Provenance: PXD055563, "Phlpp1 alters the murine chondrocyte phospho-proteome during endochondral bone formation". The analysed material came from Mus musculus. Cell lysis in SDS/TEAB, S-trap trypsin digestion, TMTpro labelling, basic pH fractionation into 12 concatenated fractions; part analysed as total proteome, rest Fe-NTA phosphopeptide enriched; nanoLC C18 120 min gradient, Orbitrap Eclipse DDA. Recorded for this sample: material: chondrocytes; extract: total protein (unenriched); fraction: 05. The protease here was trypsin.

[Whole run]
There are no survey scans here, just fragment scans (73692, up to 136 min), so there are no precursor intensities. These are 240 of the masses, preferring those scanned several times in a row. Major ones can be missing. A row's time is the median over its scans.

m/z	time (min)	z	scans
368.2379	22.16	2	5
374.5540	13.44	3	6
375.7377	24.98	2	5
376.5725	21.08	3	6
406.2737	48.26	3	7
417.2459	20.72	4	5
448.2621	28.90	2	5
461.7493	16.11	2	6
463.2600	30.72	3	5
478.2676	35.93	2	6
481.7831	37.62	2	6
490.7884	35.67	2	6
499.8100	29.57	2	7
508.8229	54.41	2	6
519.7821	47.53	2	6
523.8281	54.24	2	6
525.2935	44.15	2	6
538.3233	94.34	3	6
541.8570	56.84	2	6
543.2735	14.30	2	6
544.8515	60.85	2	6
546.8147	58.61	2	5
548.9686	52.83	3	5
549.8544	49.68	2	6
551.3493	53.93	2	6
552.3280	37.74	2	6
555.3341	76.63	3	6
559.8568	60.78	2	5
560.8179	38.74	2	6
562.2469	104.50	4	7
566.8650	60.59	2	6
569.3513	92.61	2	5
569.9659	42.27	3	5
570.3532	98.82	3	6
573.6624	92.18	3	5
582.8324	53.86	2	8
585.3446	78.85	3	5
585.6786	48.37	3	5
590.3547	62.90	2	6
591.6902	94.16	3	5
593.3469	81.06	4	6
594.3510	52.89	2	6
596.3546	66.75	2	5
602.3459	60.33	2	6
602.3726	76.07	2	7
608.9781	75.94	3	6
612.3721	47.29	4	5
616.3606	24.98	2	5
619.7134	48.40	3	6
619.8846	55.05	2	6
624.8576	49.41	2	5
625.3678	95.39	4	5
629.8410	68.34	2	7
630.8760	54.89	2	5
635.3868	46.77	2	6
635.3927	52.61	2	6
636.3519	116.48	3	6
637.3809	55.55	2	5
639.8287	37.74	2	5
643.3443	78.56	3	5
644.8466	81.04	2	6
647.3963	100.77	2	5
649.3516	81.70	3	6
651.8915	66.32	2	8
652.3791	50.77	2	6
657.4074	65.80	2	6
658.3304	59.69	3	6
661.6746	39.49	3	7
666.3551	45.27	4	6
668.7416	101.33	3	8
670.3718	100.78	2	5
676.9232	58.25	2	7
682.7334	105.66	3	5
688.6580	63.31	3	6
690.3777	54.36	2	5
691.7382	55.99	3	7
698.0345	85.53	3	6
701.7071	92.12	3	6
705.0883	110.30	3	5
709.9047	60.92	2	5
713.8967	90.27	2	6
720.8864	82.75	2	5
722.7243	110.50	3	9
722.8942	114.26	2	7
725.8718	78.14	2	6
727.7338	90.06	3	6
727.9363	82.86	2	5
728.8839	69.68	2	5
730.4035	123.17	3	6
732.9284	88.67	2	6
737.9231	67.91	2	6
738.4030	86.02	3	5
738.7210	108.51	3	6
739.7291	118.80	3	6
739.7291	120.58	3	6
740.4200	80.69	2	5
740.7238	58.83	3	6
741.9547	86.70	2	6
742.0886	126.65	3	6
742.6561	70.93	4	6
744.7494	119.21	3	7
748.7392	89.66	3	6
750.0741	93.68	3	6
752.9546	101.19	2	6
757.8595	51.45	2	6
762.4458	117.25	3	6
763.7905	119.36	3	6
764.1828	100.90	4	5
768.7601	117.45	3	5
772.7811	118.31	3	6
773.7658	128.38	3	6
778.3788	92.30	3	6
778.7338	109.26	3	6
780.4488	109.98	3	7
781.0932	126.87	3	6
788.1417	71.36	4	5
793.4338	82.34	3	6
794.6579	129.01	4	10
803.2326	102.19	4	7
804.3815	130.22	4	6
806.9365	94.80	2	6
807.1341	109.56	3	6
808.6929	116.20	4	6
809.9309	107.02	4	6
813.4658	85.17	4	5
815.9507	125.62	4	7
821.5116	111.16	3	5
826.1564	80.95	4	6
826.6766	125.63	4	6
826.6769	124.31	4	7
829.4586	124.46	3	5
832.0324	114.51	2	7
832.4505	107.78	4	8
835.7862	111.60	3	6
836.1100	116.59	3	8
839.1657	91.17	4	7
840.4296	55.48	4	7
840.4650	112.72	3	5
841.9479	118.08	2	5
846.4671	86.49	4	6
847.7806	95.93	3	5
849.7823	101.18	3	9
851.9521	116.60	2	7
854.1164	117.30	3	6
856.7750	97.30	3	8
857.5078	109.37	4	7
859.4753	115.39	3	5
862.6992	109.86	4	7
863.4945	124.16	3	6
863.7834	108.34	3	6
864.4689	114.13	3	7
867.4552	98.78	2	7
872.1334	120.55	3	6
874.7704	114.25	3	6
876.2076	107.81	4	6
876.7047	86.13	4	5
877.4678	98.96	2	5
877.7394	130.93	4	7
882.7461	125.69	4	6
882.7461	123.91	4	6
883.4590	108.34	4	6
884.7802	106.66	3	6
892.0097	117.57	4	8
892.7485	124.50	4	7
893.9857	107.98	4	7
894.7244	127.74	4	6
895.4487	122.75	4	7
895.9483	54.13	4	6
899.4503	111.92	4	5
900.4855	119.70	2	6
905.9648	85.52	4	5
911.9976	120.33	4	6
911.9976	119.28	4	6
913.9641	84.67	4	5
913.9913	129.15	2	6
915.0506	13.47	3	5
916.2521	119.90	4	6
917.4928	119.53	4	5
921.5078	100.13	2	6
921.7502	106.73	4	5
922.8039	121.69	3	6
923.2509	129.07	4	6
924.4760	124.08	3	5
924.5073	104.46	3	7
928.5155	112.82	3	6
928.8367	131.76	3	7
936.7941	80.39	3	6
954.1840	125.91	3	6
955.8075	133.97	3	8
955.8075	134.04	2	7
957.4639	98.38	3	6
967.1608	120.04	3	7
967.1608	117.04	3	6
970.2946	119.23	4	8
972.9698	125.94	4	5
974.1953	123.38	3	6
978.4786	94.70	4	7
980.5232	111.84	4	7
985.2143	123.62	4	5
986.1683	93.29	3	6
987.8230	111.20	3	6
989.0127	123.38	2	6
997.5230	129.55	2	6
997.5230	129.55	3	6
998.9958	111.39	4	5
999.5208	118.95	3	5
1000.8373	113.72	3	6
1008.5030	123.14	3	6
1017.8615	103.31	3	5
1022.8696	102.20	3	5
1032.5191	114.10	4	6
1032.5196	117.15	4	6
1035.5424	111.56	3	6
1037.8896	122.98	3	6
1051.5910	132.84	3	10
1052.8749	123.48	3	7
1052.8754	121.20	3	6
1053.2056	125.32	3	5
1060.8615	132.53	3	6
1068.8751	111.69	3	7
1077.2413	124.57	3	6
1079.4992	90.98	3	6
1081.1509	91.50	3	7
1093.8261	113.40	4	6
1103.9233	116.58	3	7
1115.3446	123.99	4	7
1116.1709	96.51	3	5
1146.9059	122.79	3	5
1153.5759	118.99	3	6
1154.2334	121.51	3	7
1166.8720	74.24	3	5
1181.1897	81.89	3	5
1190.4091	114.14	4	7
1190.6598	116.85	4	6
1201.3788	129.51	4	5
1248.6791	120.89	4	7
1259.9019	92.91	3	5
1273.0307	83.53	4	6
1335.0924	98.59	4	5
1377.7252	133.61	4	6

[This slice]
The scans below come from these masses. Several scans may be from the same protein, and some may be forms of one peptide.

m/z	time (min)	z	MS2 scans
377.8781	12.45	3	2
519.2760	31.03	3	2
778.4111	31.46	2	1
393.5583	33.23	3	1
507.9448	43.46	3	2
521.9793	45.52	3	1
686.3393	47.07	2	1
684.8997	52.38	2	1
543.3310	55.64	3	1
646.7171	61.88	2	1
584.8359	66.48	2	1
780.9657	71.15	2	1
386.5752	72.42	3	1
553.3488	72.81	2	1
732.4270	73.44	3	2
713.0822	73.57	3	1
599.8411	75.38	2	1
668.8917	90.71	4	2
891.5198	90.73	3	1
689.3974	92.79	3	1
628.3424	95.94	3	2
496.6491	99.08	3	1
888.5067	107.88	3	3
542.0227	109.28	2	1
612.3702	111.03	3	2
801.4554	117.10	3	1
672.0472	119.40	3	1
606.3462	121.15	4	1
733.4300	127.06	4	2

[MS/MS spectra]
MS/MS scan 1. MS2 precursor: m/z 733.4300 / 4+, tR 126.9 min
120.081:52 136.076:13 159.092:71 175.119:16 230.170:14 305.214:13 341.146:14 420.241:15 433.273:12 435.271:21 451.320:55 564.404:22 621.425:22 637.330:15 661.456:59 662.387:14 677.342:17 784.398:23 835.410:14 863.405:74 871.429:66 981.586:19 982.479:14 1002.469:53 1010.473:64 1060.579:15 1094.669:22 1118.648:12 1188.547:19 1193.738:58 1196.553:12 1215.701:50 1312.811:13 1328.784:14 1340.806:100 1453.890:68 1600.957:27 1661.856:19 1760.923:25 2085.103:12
Explained peaks: -
Hits: none found
Part of the spectrum fits: [TMTpro]-K[TMTpro]EDLVFIFWAPENAPLK[TMTpro], 4+, precursor 733.18. Ions: 451.320 -> y1, 564.404 -> y2, 661.456 -> y3, 981.586 -> b3, 1094.669 -> b4, 1193.738 -> b5, 1340.806 -> b6, 1453.890 -> b7, 1600.957 -> b8

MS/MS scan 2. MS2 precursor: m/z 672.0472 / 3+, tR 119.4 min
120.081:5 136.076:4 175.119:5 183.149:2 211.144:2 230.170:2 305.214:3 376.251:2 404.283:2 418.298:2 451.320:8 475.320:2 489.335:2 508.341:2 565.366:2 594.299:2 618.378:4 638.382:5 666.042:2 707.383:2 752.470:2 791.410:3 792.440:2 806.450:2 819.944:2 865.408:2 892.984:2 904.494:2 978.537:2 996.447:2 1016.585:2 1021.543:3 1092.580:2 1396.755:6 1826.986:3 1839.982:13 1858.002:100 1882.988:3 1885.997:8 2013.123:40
Explained peaks: -
Hits: none found

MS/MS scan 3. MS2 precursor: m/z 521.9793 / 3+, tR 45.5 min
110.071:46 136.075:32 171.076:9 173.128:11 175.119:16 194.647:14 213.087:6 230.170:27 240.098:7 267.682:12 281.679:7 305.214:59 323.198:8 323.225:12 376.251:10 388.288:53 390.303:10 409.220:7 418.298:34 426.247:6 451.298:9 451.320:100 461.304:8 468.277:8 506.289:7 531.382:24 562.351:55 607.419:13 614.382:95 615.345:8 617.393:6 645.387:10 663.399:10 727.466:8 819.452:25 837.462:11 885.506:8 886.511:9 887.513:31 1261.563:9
Explained peaks: 451.320 -> y1, 614.382 -> y2, 727.466 -> y3, 562.351 -> b2, 281.679 -> b2^2, 663.399 -> b3, 837.462 -> b5, 645.387 -> b3-18, 323.198 -> b3-18^2, 819.452 -> b5-18, 136.075 -> imm Y, 305.214 -> intact tag
Hits: {"K[TMTpro]ETSSLYK[TMTpro]": "fair"}

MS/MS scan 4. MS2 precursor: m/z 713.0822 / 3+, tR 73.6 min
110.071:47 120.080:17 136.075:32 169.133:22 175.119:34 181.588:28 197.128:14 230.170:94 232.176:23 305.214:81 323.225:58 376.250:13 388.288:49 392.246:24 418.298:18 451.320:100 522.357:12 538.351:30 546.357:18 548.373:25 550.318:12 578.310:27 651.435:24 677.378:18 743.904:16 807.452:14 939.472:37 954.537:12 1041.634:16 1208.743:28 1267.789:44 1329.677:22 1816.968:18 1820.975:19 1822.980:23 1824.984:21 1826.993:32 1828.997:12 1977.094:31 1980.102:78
Explained peaks: 451.320 -> y1, 538.351 -> y2, 651.435 -> y3, 392.246 -> b1, 578.310 -> b3, 677.378 -> b4, 939.472 -> b6, 743.904 -> b8^2, 550.318 -> a3, 120.080 -> imm F, 305.214 -> intact tag
Hits: {"[TMTpro]-SGEVFDK[TMTpro]DLSK[TMTpro]": "firm"}

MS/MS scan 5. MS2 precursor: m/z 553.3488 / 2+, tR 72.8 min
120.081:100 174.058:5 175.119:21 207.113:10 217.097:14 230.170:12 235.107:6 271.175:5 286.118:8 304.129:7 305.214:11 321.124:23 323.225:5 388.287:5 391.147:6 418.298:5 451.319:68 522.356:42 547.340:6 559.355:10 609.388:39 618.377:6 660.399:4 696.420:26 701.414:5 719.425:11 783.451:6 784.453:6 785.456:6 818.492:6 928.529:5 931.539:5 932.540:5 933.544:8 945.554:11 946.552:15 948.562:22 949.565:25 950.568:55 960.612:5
Explained peaks: 175.119 -> y1, 559.355 -> y5, 418.298 -> b1, 547.340 -> b2, 618.377 -> b3, 719.425 -> b4, 818.492 -> b5, 271.175 -> y2-17, 701.414 -> b4-18, 305.214 -> intact tag
Hits: {"[TMTpro]-LEATVLR": "good"}

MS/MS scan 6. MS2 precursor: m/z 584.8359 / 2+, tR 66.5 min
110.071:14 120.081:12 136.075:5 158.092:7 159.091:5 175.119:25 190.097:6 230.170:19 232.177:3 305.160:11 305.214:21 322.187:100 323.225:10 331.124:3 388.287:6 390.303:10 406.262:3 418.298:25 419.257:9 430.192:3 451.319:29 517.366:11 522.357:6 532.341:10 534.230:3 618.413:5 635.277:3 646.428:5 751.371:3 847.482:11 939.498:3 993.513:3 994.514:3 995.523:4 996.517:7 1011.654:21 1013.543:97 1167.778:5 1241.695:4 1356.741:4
Explained peaks: 175.119 -> y1, 322.187 -> y2, 751.371 -> y6, 418.298 -> b1, 517.366 -> b2, 618.413 -> b3, 847.482 -> b5, 158.092 -> y1-17, 305.160 -> y2-17, 534.230 -> y4-17, 635.277 -> y5-17, 390.303 -> a1, 331.124 -> int. TND, 430.192 -> int. VTND, 120.081 -> imm F, 305.214 -> intact tag
Hits: {"[TMTpro]-IVTNDFR": "firm"}

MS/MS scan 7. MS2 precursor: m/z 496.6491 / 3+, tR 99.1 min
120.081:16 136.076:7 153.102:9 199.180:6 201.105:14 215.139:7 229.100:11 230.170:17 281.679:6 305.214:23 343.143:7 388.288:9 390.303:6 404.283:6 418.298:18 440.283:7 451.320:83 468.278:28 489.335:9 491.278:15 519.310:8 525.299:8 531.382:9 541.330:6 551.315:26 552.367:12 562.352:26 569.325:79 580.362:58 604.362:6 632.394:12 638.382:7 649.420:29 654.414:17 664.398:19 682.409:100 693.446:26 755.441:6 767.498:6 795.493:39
Explained peaks: 451.320 -> y1, 580.362 -> y2, 693.446 -> y3, 468.278 -> b1, 569.325 -> b2, 682.409 -> b3, 795.493 -> b4, 562.352 -> y2-18, 281.679 -> y2-18^2, 551.315 -> b2-18, 664.398 -> b3-18, 440.283 -> a1, 541.330 -> a2, 654.414 -> a3, 767.498 -> a4, 215.139 -> int. TL, 136.076 -> imm Y, 305.214 -> intact tag
Hits: {"[TMTpro]-YTLLLEK[TMTpro]": "firm"}

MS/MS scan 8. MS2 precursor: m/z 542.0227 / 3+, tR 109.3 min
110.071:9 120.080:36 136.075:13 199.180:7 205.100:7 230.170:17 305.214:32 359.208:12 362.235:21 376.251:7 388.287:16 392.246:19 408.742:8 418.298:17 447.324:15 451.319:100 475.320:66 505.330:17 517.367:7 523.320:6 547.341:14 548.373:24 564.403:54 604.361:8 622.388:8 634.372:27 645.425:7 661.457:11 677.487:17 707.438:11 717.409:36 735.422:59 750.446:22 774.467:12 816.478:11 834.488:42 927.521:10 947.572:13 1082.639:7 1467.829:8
Explained peaks: 451.319 -> y1, 564.403 -> y2, 677.487 -> y3, 392.246 -> b1, 505.330 -> b2, 634.372 -> b3, 735.422 -> b4, 834.488 -> b5, 947.572 -> b6, 717.409 -> b4-18, 816.478 -> b5-18, 305.214 -> intact tag
Hits: {"[TMTpro]-SIETVLLIK[TMTpro]": "firm"}

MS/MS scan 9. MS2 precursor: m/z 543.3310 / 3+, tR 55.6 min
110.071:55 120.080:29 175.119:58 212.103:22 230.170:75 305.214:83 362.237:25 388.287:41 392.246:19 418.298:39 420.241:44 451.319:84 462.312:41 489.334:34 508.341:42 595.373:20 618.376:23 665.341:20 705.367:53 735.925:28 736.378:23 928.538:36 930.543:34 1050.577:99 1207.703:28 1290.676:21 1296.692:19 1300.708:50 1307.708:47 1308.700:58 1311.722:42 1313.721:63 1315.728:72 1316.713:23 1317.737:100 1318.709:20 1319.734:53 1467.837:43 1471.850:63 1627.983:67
Explained peaks: 175.119 -> y1, 705.367 -> y6, 392.246 -> b1, 462.312 -> b3^2, 1627.983 -> precursor, 120.080 -> imm F, 305.214 -> intact tag
Hits: {"[TMTpro]-SVK[TMTpro]PNFTAR": "good"}

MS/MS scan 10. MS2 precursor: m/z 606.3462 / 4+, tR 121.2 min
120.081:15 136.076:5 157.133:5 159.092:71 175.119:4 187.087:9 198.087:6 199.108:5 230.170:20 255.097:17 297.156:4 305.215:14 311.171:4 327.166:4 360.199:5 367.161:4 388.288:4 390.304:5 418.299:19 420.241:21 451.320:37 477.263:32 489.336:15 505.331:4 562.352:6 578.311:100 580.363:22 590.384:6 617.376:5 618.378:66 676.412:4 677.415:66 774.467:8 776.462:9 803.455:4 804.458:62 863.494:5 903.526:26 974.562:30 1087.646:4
Explained peaks: 451.320 -> y1, 580.363 -> y2, 677.415 -> y3, 863.494 -> y4, 418.299 -> b1, 489.336 -> b2, 618.378 -> b3, 804.458 -> b4, 903.526 -> b5, 974.562 -> b6, 1087.646 -> b7, 562.352 -> y2-18, 390.304 -> a1, 590.384 -> a3, 776.462 -> a4, 159.092 -> imm W, 305.215 -> intact tag
Hits: {"[TMTpro]-LAEWVAIQSVSAWPEK[TMTpro]": "firm"}

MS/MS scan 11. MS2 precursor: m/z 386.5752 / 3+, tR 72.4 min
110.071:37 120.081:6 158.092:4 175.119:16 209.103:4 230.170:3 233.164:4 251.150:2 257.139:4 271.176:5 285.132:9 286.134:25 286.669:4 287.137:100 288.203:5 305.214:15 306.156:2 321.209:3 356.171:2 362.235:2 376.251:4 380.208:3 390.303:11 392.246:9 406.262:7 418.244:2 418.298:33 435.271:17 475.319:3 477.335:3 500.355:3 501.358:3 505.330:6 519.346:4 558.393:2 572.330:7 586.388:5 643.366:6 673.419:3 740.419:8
Explained peaks: 175.119 -> y1, 288.203 -> y2, 435.271 -> y3, 572.330 -> y4, 286.669 -> y4^2, 643.366 -> y5, 740.419 -> y6, 418.298 -> b1, 586.388 -> b3, 158.092 -> y1-17, 271.176 -> y2-17, 418.244 -> y3-17, 390.303 -> a1, 558.393 -> a3, 209.103 -> int. AH, 257.139 -> int. HF-28, 285.132 -> int. HF, 306.156 -> int. PAH, 356.171 -> int. AHF, 110.071 -> imm H, 120.081 -> imm F, 305.214 -> intact tag
Hits: {"[TMTpro]-LPAHFLR": "firm"}

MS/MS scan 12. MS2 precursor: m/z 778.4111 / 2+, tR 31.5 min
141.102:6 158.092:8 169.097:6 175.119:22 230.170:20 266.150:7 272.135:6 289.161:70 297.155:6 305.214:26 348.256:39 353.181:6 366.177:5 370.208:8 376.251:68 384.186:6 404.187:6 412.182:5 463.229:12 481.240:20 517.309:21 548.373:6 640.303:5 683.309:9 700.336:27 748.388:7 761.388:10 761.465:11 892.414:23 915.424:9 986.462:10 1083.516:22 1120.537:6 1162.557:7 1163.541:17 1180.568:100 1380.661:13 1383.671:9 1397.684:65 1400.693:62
Explained peaks: 175.119 -> y1, 289.161 -> y3, 404.187 -> y4, 700.336 -> y7, 915.424 -> y9, 986.462 -> y10, 1083.516 -> y11, 1180.568 -> y12, 376.251 -> b1, 158.092 -> y1-17, 272.135 -> y3-17, 683.309 -> y7-17, 1162.557 -> y12-18, 1163.541 -> y12-17, 348.256 -> a1, 141.102 -> int. PA-28, 169.097 -> int. PA, 266.150 -> int. PPA, 297.155 -> int. QPA, 353.181 -> int. PPAS, 384.186 -> int. PASQ, 412.182 -> int. PAQD, 481.240 -> int. PPASQ, 305.214 -> intact tag
Hits: {"[TMTpro]-APPASQPAQDGGR": "firm"}

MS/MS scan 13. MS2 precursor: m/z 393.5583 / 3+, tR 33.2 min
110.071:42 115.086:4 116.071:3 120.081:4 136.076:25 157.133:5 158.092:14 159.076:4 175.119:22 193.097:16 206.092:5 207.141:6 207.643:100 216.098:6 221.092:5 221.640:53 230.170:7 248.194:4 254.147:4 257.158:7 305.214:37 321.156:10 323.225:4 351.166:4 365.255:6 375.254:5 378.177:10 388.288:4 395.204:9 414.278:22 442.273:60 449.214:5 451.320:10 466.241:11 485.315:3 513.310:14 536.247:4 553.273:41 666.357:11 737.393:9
Explained peaks: 175.119 -> y1, 395.204 -> y3, 466.241 -> y4, 553.273 -> y5, 666.357 -> y6, 737.393 -> y7, 442.273 -> b1, 221.640 -> b1^2, 513.310 -> b2, 257.158 -> b2^2, 158.092 -> y1-17, 321.156 -> y2-17, 378.177 -> y3-17, 449.214 -> y4-17, 536.247 -> y5-17, 414.278 -> a1, 485.315 -> a2, 159.076 -> int. SA, 193.097 -> int. GY-28, 216.098 -> int. SAG, 221.092 -> int. GY, 110.071 -> imm H, 136.076 -> imm Y, 305.214 -> intact tag
Hits: {"[TMTpro]-HALSAGYR": "firm"}

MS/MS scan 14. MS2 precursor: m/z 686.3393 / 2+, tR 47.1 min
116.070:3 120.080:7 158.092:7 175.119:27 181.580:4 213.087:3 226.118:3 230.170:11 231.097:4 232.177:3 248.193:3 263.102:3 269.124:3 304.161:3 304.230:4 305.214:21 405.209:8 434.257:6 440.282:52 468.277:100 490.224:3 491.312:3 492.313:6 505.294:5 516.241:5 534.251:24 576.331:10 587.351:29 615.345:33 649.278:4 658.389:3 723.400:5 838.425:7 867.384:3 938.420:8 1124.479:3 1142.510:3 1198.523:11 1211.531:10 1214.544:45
Explained peaks: 175.119 -> y1, 304.161 -> y2, 405.209 -> y3, 534.251 -> y4, 649.278 -> y5, 867.384 -> y7, 938.420 -> y8, 434.257 -> b1, 505.294 -> b2, 576.331 -> b3, 723.400 -> b4, 838.425 -> b5, 158.092 -> y1-17, 516.241 -> y4-18, 120.080 -> imm F, 305.214 -> intact tag
Hits: {"[TMTpro]-EAAFDETER": "firm"}

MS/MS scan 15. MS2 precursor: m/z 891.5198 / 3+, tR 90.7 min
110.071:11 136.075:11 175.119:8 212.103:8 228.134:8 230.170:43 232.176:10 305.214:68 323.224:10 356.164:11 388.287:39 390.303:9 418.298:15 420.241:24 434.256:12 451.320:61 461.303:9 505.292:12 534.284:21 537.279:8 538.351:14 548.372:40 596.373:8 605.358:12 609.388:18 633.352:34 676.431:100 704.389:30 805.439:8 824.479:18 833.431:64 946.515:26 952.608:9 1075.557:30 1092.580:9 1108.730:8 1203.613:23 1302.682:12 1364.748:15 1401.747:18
Explained peaks: 451.320 -> y1, 676.431 -> y3, 1108.730 -> y4, 420.241 -> b1, 534.284 -> b2, 633.352 -> b3, 704.389 -> b4, 833.431 -> b5, 946.515 -> b6, 1075.557 -> b7, 1203.613 -> b8, 1302.682 -> b9, 1401.747 -> b10, 605.358 -> a3, 805.439 -> a5, 228.134 -> int. QV, 596.373 -> int. YK[TMTpro], 136.075 -> imm Y, 305.214 -> intact tag
Hits: {"[TMTpro]-DNVAELEQVVYK[TMTpro]PQK[TMTpro]": "firm"}

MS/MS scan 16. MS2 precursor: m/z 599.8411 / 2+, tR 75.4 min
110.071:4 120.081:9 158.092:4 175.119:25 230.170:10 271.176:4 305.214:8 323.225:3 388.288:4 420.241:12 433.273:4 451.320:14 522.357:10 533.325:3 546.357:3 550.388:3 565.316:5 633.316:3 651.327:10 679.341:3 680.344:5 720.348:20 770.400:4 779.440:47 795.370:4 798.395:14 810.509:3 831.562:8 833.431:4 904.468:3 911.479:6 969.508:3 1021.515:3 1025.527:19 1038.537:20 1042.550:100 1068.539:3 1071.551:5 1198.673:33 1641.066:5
Explained peaks: 175.119 -> y1, 779.440 -> y7, 420.241 -> b1, 651.327 -> b4, 798.395 -> b5, 911.479 -> b6, 158.092 -> y1-17, 271.176 -> y2-17, 633.316 -> b4-18, 770.400 -> a5, 1198.673 -> precursor, 120.081 -> imm F, 305.214 -> intact tag
Hits: {"[TMTpro]-DSGSFLLR": "firm"}

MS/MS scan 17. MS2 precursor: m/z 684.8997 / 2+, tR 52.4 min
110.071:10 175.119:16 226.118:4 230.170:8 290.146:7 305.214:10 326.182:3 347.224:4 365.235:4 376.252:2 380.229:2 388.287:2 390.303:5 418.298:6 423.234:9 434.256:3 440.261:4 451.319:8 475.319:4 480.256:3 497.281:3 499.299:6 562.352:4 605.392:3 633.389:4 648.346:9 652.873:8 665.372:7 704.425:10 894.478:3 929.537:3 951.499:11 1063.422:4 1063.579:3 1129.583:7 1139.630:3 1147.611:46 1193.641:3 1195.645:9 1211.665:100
Explained peaks: 175.119 -> y1, 440.261 -> y4, 497.281 -> y5, 665.372 -> y7, 894.478 -> y10, 951.499 -> y11, 418.298 -> b1, 475.319 -> b2, 562.352 -> b3, 633.389 -> b4, 704.425 -> b5, 929.537 -> b8, 326.182 -> y3-17, 423.234 -> y4-17, 480.256 -> y5-17, 648.346 -> y7-17, 390.303 -> a1, 605.392 -> a4, 226.118 -> int. PAG, 305.214 -> intact tag
Hits: {"[TMTpro]-LGSAAPAGPPAR": "firm"}

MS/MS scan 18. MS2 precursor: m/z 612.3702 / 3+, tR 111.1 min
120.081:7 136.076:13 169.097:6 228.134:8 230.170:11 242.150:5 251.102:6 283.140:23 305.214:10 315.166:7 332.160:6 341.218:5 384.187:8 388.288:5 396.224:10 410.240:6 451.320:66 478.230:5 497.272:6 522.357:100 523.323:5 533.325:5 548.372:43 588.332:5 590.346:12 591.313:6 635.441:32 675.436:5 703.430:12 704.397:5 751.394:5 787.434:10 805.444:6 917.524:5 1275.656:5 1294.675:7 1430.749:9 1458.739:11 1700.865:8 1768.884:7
Explained peaks: 451.320 -> y1, 522.357 -> y2, 635.441 -> y3, 251.102 -> b2, 478.230 -> b4, 591.313 -> b5, 704.397 -> b6, 805.444 -> b7, 332.160 -> b3-18, 787.434 -> b7-18, 169.097 -> int. PA, 228.134 -> int. VQ, 242.150 -> int. QL, 283.140 -> int. PAN, 315.166 -> int. SVQ, 341.218 -> int. VQL, 384.187 -> int. TPAN, 396.224 -> int. PANL, 136.076 -> imm Y, 305.214 -> intact tag
Hits: {"YSVQLLTPANLLAK[TMTpro]": "firm"}

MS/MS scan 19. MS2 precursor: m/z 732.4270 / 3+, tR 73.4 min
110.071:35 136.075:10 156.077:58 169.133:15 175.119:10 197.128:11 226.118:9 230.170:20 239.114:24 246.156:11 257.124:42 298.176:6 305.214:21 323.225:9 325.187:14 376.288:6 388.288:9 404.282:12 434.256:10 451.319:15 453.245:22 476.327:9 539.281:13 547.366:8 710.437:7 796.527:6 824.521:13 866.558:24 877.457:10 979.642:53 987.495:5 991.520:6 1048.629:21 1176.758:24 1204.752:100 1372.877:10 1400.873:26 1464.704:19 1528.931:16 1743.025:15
Explained peaks: 175.119 -> y1, 991.520 -> y8, 434.256 -> b1, 866.558 -> b2, 979.642 -> b3, 1204.752 -> b5, 1400.873 -> b7, 1176.758 -> a5, 1372.877 -> a7, 325.187 -> int. QPV, 136.075 -> imm Y, 305.214 -> intact tag
Hits: {"[TMTpro]-EK[TMTpro]LPQPVYETVQR": "good"}

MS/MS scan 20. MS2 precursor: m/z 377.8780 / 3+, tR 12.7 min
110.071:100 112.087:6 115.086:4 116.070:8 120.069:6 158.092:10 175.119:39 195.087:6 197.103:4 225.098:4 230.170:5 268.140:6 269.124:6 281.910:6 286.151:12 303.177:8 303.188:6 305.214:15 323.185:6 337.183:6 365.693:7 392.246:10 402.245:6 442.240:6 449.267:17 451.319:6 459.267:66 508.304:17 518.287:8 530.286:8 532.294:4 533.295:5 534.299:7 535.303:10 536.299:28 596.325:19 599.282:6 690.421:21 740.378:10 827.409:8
Explained peaks: 175.119 -> y1, 303.177 -> y2, 402.245 -> y3, 459.267 -> y4, 596.325 -> y5, 740.378 -> y7, 392.246 -> b1, 449.267 -> b2, 536.299 -> b3, 337.183 -> b4^2, 365.693 -> b5^2, 158.092 -> y1-17, 286.151 -> y2-17, 442.240 -> y4-17, 518.287 -> b3-18, 508.304 -> a3, 195.087 -> int. HG, 197.103 -> int. SH-28, 225.098 -> int. SH, 110.071 -> imm H, 112.087 -> imm R-17, 305.214 -> intact tag
Hits: {"[TMTpro]-SGSHGVQR": "firm"}

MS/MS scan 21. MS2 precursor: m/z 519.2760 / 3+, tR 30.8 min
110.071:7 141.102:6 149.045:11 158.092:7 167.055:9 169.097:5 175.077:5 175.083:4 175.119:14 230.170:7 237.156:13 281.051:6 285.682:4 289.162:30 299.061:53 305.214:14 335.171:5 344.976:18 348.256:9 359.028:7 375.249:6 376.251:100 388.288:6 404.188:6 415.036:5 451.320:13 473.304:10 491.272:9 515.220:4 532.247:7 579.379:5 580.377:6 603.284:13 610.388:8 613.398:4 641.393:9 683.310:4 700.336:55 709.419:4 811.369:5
The same neutral mass as scan 12, in a different charge state. Shared peaks include that scan's b1, y1, y3, y4 and y7.
Explained peaks: 175.119 -> y1, 289.162 -> y3, 404.188 -> y4, 532.247 -> y5, 603.284 -> y6, 700.336 -> y7, 376.251 -> b1, 473.304 -> b2, 641.393 -> b4, 158.092 -> y1-17, 515.220 -> y5-17, 683.310 -> y7-17, 811.369 -> y8-17, 348.256 -> a1, 613.398 -> a4, 141.102 -> int. PA-28, 169.097 -> int. PA, 305.214 -> intact tag
Hits: {"[TMTpro]-APPASQPAQDGGR": "firm"}

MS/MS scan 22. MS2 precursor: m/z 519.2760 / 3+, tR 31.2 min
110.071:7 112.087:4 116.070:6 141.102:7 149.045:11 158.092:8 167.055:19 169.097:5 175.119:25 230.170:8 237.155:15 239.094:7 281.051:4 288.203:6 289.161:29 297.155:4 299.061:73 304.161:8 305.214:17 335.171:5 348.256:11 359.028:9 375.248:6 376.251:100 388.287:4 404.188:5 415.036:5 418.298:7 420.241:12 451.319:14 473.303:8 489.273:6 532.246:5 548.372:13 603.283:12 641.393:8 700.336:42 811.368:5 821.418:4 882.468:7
Same precursor as scan 21 and at about the same time. Recurring here: that scan's b2, b4, y1, y3, y4, y5, y6 and y7.
Explained peaks: 175.119 -> y1, 289.161 -> y3, 404.188 -> y4, 532.246 -> y5, 603.283 -> y6, 700.336 -> y7, 376.251 -> b1, 473.303 -> b2, 641.393 -> b4, 158.092 -> y1-17, 811.368 -> y8-17, 348.256 -> a1, 141.102 -> int. PA-28, 169.097 -> int. PA, 297.155 -> int. QPA, 112.087 -> imm R-17, 305.214 -> intact tag
Hits: {"[TMTpro]-APPASQPAQDGGR": "firm"}

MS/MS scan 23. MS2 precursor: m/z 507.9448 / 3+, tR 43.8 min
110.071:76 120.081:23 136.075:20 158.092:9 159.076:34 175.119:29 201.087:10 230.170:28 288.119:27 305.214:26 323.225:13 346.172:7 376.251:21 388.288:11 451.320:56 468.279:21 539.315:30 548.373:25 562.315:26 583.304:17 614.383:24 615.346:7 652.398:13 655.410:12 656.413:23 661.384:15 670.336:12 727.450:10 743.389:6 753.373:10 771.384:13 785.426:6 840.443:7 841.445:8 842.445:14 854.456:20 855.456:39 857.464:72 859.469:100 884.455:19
Explained peaks: 451.320 -> y1, 614.383 -> y2, 468.279 -> b1, 583.304 -> b2, 670.336 -> b3, 771.384 -> b4, 753.373 -> b4-18, 743.389 -> a4, 110.071 -> imm H, 136.075 -> imm Y, 305.214 -> intact tag
Hits: {"[TMTpro]-YDSTHYK[TMTpro]": "firm"}

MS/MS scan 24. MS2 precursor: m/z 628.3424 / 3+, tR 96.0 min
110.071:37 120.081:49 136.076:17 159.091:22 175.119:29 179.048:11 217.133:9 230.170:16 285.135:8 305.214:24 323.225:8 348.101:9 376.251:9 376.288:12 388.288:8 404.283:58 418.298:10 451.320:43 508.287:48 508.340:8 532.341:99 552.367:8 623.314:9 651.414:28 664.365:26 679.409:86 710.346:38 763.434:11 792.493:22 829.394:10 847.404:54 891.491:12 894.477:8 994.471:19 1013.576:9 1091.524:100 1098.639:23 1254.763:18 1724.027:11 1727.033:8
Explained peaks: 175.119 -> y1, 508.287 -> y4, 623.314 -> y5, 710.346 -> y6, 847.404 -> y7, 994.471 -> y8, 1091.524 -> y9, 404.283 -> b1, 532.341 -> b2, 679.409 -> b3, 792.493 -> b4, 829.394 -> y7-18, 376.288 -> a1, 651.414 -> a3, 285.135 -> int. FH, 110.071 -> imm H, 120.081 -> imm F, 136.076 -> imm Y, 305.214 -> intact tag
Hits: {"[TMTpro]-VQFIPFHSDLGYR": "firm"}

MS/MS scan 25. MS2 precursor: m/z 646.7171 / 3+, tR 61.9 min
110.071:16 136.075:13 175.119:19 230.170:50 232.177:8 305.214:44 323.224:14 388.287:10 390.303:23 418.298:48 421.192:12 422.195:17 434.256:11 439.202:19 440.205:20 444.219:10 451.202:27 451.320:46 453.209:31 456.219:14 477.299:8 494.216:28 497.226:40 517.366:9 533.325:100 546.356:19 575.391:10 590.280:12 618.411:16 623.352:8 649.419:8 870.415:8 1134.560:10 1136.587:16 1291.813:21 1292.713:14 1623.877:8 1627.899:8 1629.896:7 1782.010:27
Explained peaks: 451.320 -> y1, 477.299 -> b3^2, 623.352 -> b5^2, 136.075 -> imm Y, 305.214 -> intact tag
Hits: {"[TMTpro]-K[TMTpro]TDEYLEK[TMTpro]": "good"}

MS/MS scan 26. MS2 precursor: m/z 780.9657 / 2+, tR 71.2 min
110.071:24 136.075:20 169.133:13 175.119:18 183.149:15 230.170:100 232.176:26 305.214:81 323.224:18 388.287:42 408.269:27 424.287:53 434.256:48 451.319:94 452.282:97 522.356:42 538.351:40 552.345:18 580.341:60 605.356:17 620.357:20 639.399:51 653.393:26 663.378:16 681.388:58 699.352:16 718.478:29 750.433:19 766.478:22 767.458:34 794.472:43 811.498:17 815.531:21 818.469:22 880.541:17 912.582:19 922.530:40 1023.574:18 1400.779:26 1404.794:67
Explained peaks: 451.319 -> y1, 538.351 -> y2, 639.399 -> y3, 767.458 -> y4, 880.541 -> y5, 452.282 -> b1, 580.341 -> b2, 681.388 -> b3, 794.472 -> b4, 922.530 -> b5, 1023.574 -> b6, 750.433 -> y4-17, 663.378 -> b3-18, 424.287 -> a1, 552.345 -> a2, 653.393 -> a3, 766.478 -> a4, 305.214 -> intact tag
Hits: {"[TMTpro]-FQTLQTSK[TMTpro]": "firm"}

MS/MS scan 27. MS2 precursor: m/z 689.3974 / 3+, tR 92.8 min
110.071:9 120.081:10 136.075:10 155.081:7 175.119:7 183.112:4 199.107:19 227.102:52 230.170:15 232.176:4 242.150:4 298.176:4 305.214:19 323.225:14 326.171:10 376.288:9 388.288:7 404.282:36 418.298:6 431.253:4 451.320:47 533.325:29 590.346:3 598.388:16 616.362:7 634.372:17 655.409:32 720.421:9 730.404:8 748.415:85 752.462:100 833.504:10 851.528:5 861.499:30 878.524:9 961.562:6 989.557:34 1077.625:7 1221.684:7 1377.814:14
Explained peaks: 451.320 -> y1, 598.388 -> y2, 655.409 -> y3, 752.462 -> y4, 851.528 -> y5, 1077.625 -> y7, 404.282 -> b1, 533.325 -> b2, 634.372 -> b3, 748.415 -> b4, 861.499 -> b5, 989.557 -> b6, 616.362 -> b3-18, 730.404 -> b4-18, 376.288 -> a1, 720.421 -> a4, 833.504 -> a5, 961.562 -> a6, 155.081 -> int. PG, 199.107 -> int. PE-28, 227.102 -> int. PE, 242.150 -> int. LQ, 326.171 -> int. PEV, 120.081 -> imm F, 305.214 -> intact tag
Hits: {"[TMTpro]-VETNLQPEVPGFK[TMTpro]": "firm"}

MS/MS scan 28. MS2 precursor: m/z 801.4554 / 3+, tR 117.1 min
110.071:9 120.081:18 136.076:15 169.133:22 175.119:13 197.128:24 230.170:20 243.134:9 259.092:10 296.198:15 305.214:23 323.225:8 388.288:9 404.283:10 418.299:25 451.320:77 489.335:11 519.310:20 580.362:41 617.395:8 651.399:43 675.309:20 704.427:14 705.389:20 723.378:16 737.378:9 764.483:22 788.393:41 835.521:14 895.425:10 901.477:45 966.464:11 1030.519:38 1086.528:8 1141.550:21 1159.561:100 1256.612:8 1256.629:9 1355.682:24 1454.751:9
Explained peaks: 451.320 -> y1, 580.362 -> y2, 651.399 -> y3, 764.483 -> y4, 835.521 -> y5, 675.309 -> b6, 788.393 -> b7, 901.477 -> b8, 1030.519 -> b9, 1159.561 -> b10, 1256.612 -> b11, 1355.682 -> b12, 1454.751 -> b13, 1141.550 -> b10-18, 169.133 -> int. PV-28, 197.128 -> int. PV, 243.134 -> int. LE, 259.092 -> int. EE, 296.198 -> int. PVV, 110.071 -> imm H, 305.214 -> intact tag
Hits: {"HPDEPVLLEEPVVLALAEK[TMTpro]": "firm"}

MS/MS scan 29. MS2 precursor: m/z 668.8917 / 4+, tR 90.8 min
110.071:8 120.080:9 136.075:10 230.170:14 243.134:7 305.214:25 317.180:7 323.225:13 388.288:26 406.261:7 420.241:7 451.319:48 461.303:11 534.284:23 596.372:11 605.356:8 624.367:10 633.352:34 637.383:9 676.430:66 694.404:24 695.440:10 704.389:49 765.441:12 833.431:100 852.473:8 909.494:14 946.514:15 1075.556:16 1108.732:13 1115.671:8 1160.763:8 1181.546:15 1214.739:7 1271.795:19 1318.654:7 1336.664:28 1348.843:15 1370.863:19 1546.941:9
Same neutral mass as scan 15, in a different charge state and at about the same time. The peaks in common include that scan's b3, b4, b5, b6, b7, y1, y3 and y4.
Explained peaks: 451.319 -> y1, 676.430 -> y3, 1108.732 -> y4, 1271.795 -> y5, 1370.863 -> y6, 420.241 -> b1, 534.284 -> b2, 633.352 -> b3, 704.389 -> b4, 833.431 -> b5, 946.514 -> b6, 1075.556 -> b7, 605.356 -> a3, 243.134 -> int. EL, 596.372 -> int. YK[TMTpro], 695.440 -> int. VYK[TMTpro], 136.075 -> imm Y, 305.214 -> intact tag
Hits: {"[TMTpro]-DNVAELEQVVYK[TMTpro]PQK[TMTpro]": "firm"}

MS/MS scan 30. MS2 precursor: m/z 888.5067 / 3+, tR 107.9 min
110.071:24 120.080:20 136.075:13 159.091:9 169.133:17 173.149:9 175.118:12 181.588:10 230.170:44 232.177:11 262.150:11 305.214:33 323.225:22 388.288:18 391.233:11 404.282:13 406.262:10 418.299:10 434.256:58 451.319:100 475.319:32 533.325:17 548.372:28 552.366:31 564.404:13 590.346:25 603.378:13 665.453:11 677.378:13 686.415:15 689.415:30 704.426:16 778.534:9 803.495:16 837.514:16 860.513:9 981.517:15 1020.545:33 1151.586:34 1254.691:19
Explained peaks: 451.319 -> y1, 552.366 -> y2, 665.453 -> y3, 778.534 -> y4, 475.319 -> b2, 603.378 -> b3, 704.426 -> b4, 803.495 -> b5, 860.513 -> b6, 1020.545 -> b7, 1151.586 -> b8, 686.415 -> b4-18, 391.233 -> int. PPPV, 305.214 -> intact tag
Hits: {"[TMTpro]-GLQTVGC[Carbamidomethyl]MPPPVSSAVILTK[TMTpro]": "firm"}
Likely interfering peptide: [TMTpro]-EVGVYEALK[TMTpro]DDSWLK[TMTpro], 3+, precursor 888.84. Ions: 533.325 -> b2, 564.404 -> y2, 590.346 -> b3, 689.415 -> b4, 837.514 -> y4, 981.517 -> b6

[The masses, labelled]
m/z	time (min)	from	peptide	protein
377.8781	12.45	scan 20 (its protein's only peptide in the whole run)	[TMTpro]-SGSHGVQR	Mtnap1 (rests on one peptide)
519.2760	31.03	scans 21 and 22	[TMTpro]-APPASQPAQDGGR	Carnmt1
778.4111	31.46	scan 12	[TMTpro]-APPASQPAQDGGR	Carnmt1
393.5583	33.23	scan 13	[TMTpro]-HALSAGYR	Akr1a1
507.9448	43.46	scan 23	[TMTpro]-YDSTHYK[TMTpro]	Akr1a1
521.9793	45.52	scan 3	K[TMTpro]ETSSLYK[TMTpro] (uncertain)	Nipsnap2, if the peptide is right
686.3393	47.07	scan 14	[TMTpro]-EAAFDETER	Rigi
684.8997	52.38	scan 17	[TMTpro]-LGSAAPAGPPAR	Carnmt1
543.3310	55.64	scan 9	[TMTpro]-SVK[TMTpro]PNFTAR	Nol11
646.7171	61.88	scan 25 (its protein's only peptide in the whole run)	[TMTpro]-K[TMTpro]TDEYLEK[TMTpro]	Smpd4 (rests on one peptide)
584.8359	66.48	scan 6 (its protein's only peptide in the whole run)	[TMTpro]-IVTNDFR	Prcp (rests on one peptide)
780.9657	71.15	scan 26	[TMTpro]-FQTLQTSK[TMTpro]	Nol11
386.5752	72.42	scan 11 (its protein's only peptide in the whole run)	[TMTpro]-LPAHFLR	Mrpl28 (rests on one peptide)
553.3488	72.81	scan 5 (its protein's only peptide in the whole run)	[TMTpro]-LEATVLR	Tbl3 (rests on one peptide)
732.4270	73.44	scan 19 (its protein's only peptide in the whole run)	[TMTpro]-EK[TMTpro]LPQPVYETVQR	Dus2 (rests on one peptide)
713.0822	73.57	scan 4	[TMTpro]-SGEVFDK[TMTpro]DLSK[TMTpro]	Daam1 (or a close relative)
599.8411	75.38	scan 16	[TMTpro]-DSGSFLLR	Dipk2a
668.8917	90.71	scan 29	[TMTpro]-DNVAELEQVVYK[TMTpro]PQK[TMTpro]	Rigi
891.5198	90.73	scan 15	[TMTpro]-DNVAELEQVVYK[TMTpro]PQK[TMTpro]	Rigi
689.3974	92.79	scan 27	[TMTpro]-VETNLQPEVPGFK[TMTpro]	Nol11
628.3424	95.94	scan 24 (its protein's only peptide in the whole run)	[TMTpro]-VQFIPFHSDLGYR	Abhd12 (rests on one peptide)
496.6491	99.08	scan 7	[TMTpro]-YTLLLEK[TMTpro]	Nol11
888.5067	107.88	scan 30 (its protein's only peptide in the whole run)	[TMTpro]-GLQTVGC[Carbamidomethyl]MPPPVSSAVILTK[TMTpro]	Slc10a7 (rests on one peptide)
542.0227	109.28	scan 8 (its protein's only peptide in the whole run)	[TMTpro]-SIETVLLIK[TMTpro]	Smc6 (rests on one peptide)
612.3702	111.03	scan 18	YSVQLLTPANLLAK[TMTpro]	Ruvbl1
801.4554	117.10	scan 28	HPDEPVLLEEPVVLALAEK[TMTpro]	Akr1a1
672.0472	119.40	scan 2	not assigned	-
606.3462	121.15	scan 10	[TMTpro]-LAEWVAIQSVSAWPEK[TMTpro]	Cndp2
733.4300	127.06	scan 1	not assigned	-

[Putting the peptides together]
- Scans 7, 9, 26 and 27: 4 peptides of Nucleolar protein 11 (Nol11, Q8BJW5). These scans cover residues 192-198, 202-210, 294-301 and 386-398 of its 723 residues.
- Scans 12, 17, 21 and 22: 2 peptides of Carnosine N-methyltransferase (Carnmt1, Q80UY1). These scans cover residues 7-19 and 32-43 of its 400 residues.
- Scans 13, 23 and 28: 3 peptides of Aldo-keto reductase family 1 member A1 (Akr1a1, Q9JII6). These scans cover residues 35-42, 135-141 and 222-240 of its 325 residues.
- Scans 14, 15 and 29: 2 peptides of Antiviral innate immune response receptor RIG-I (Rigi, Q6Q899). These scans cover residues 445-459 and 577-585 of its 926 residues.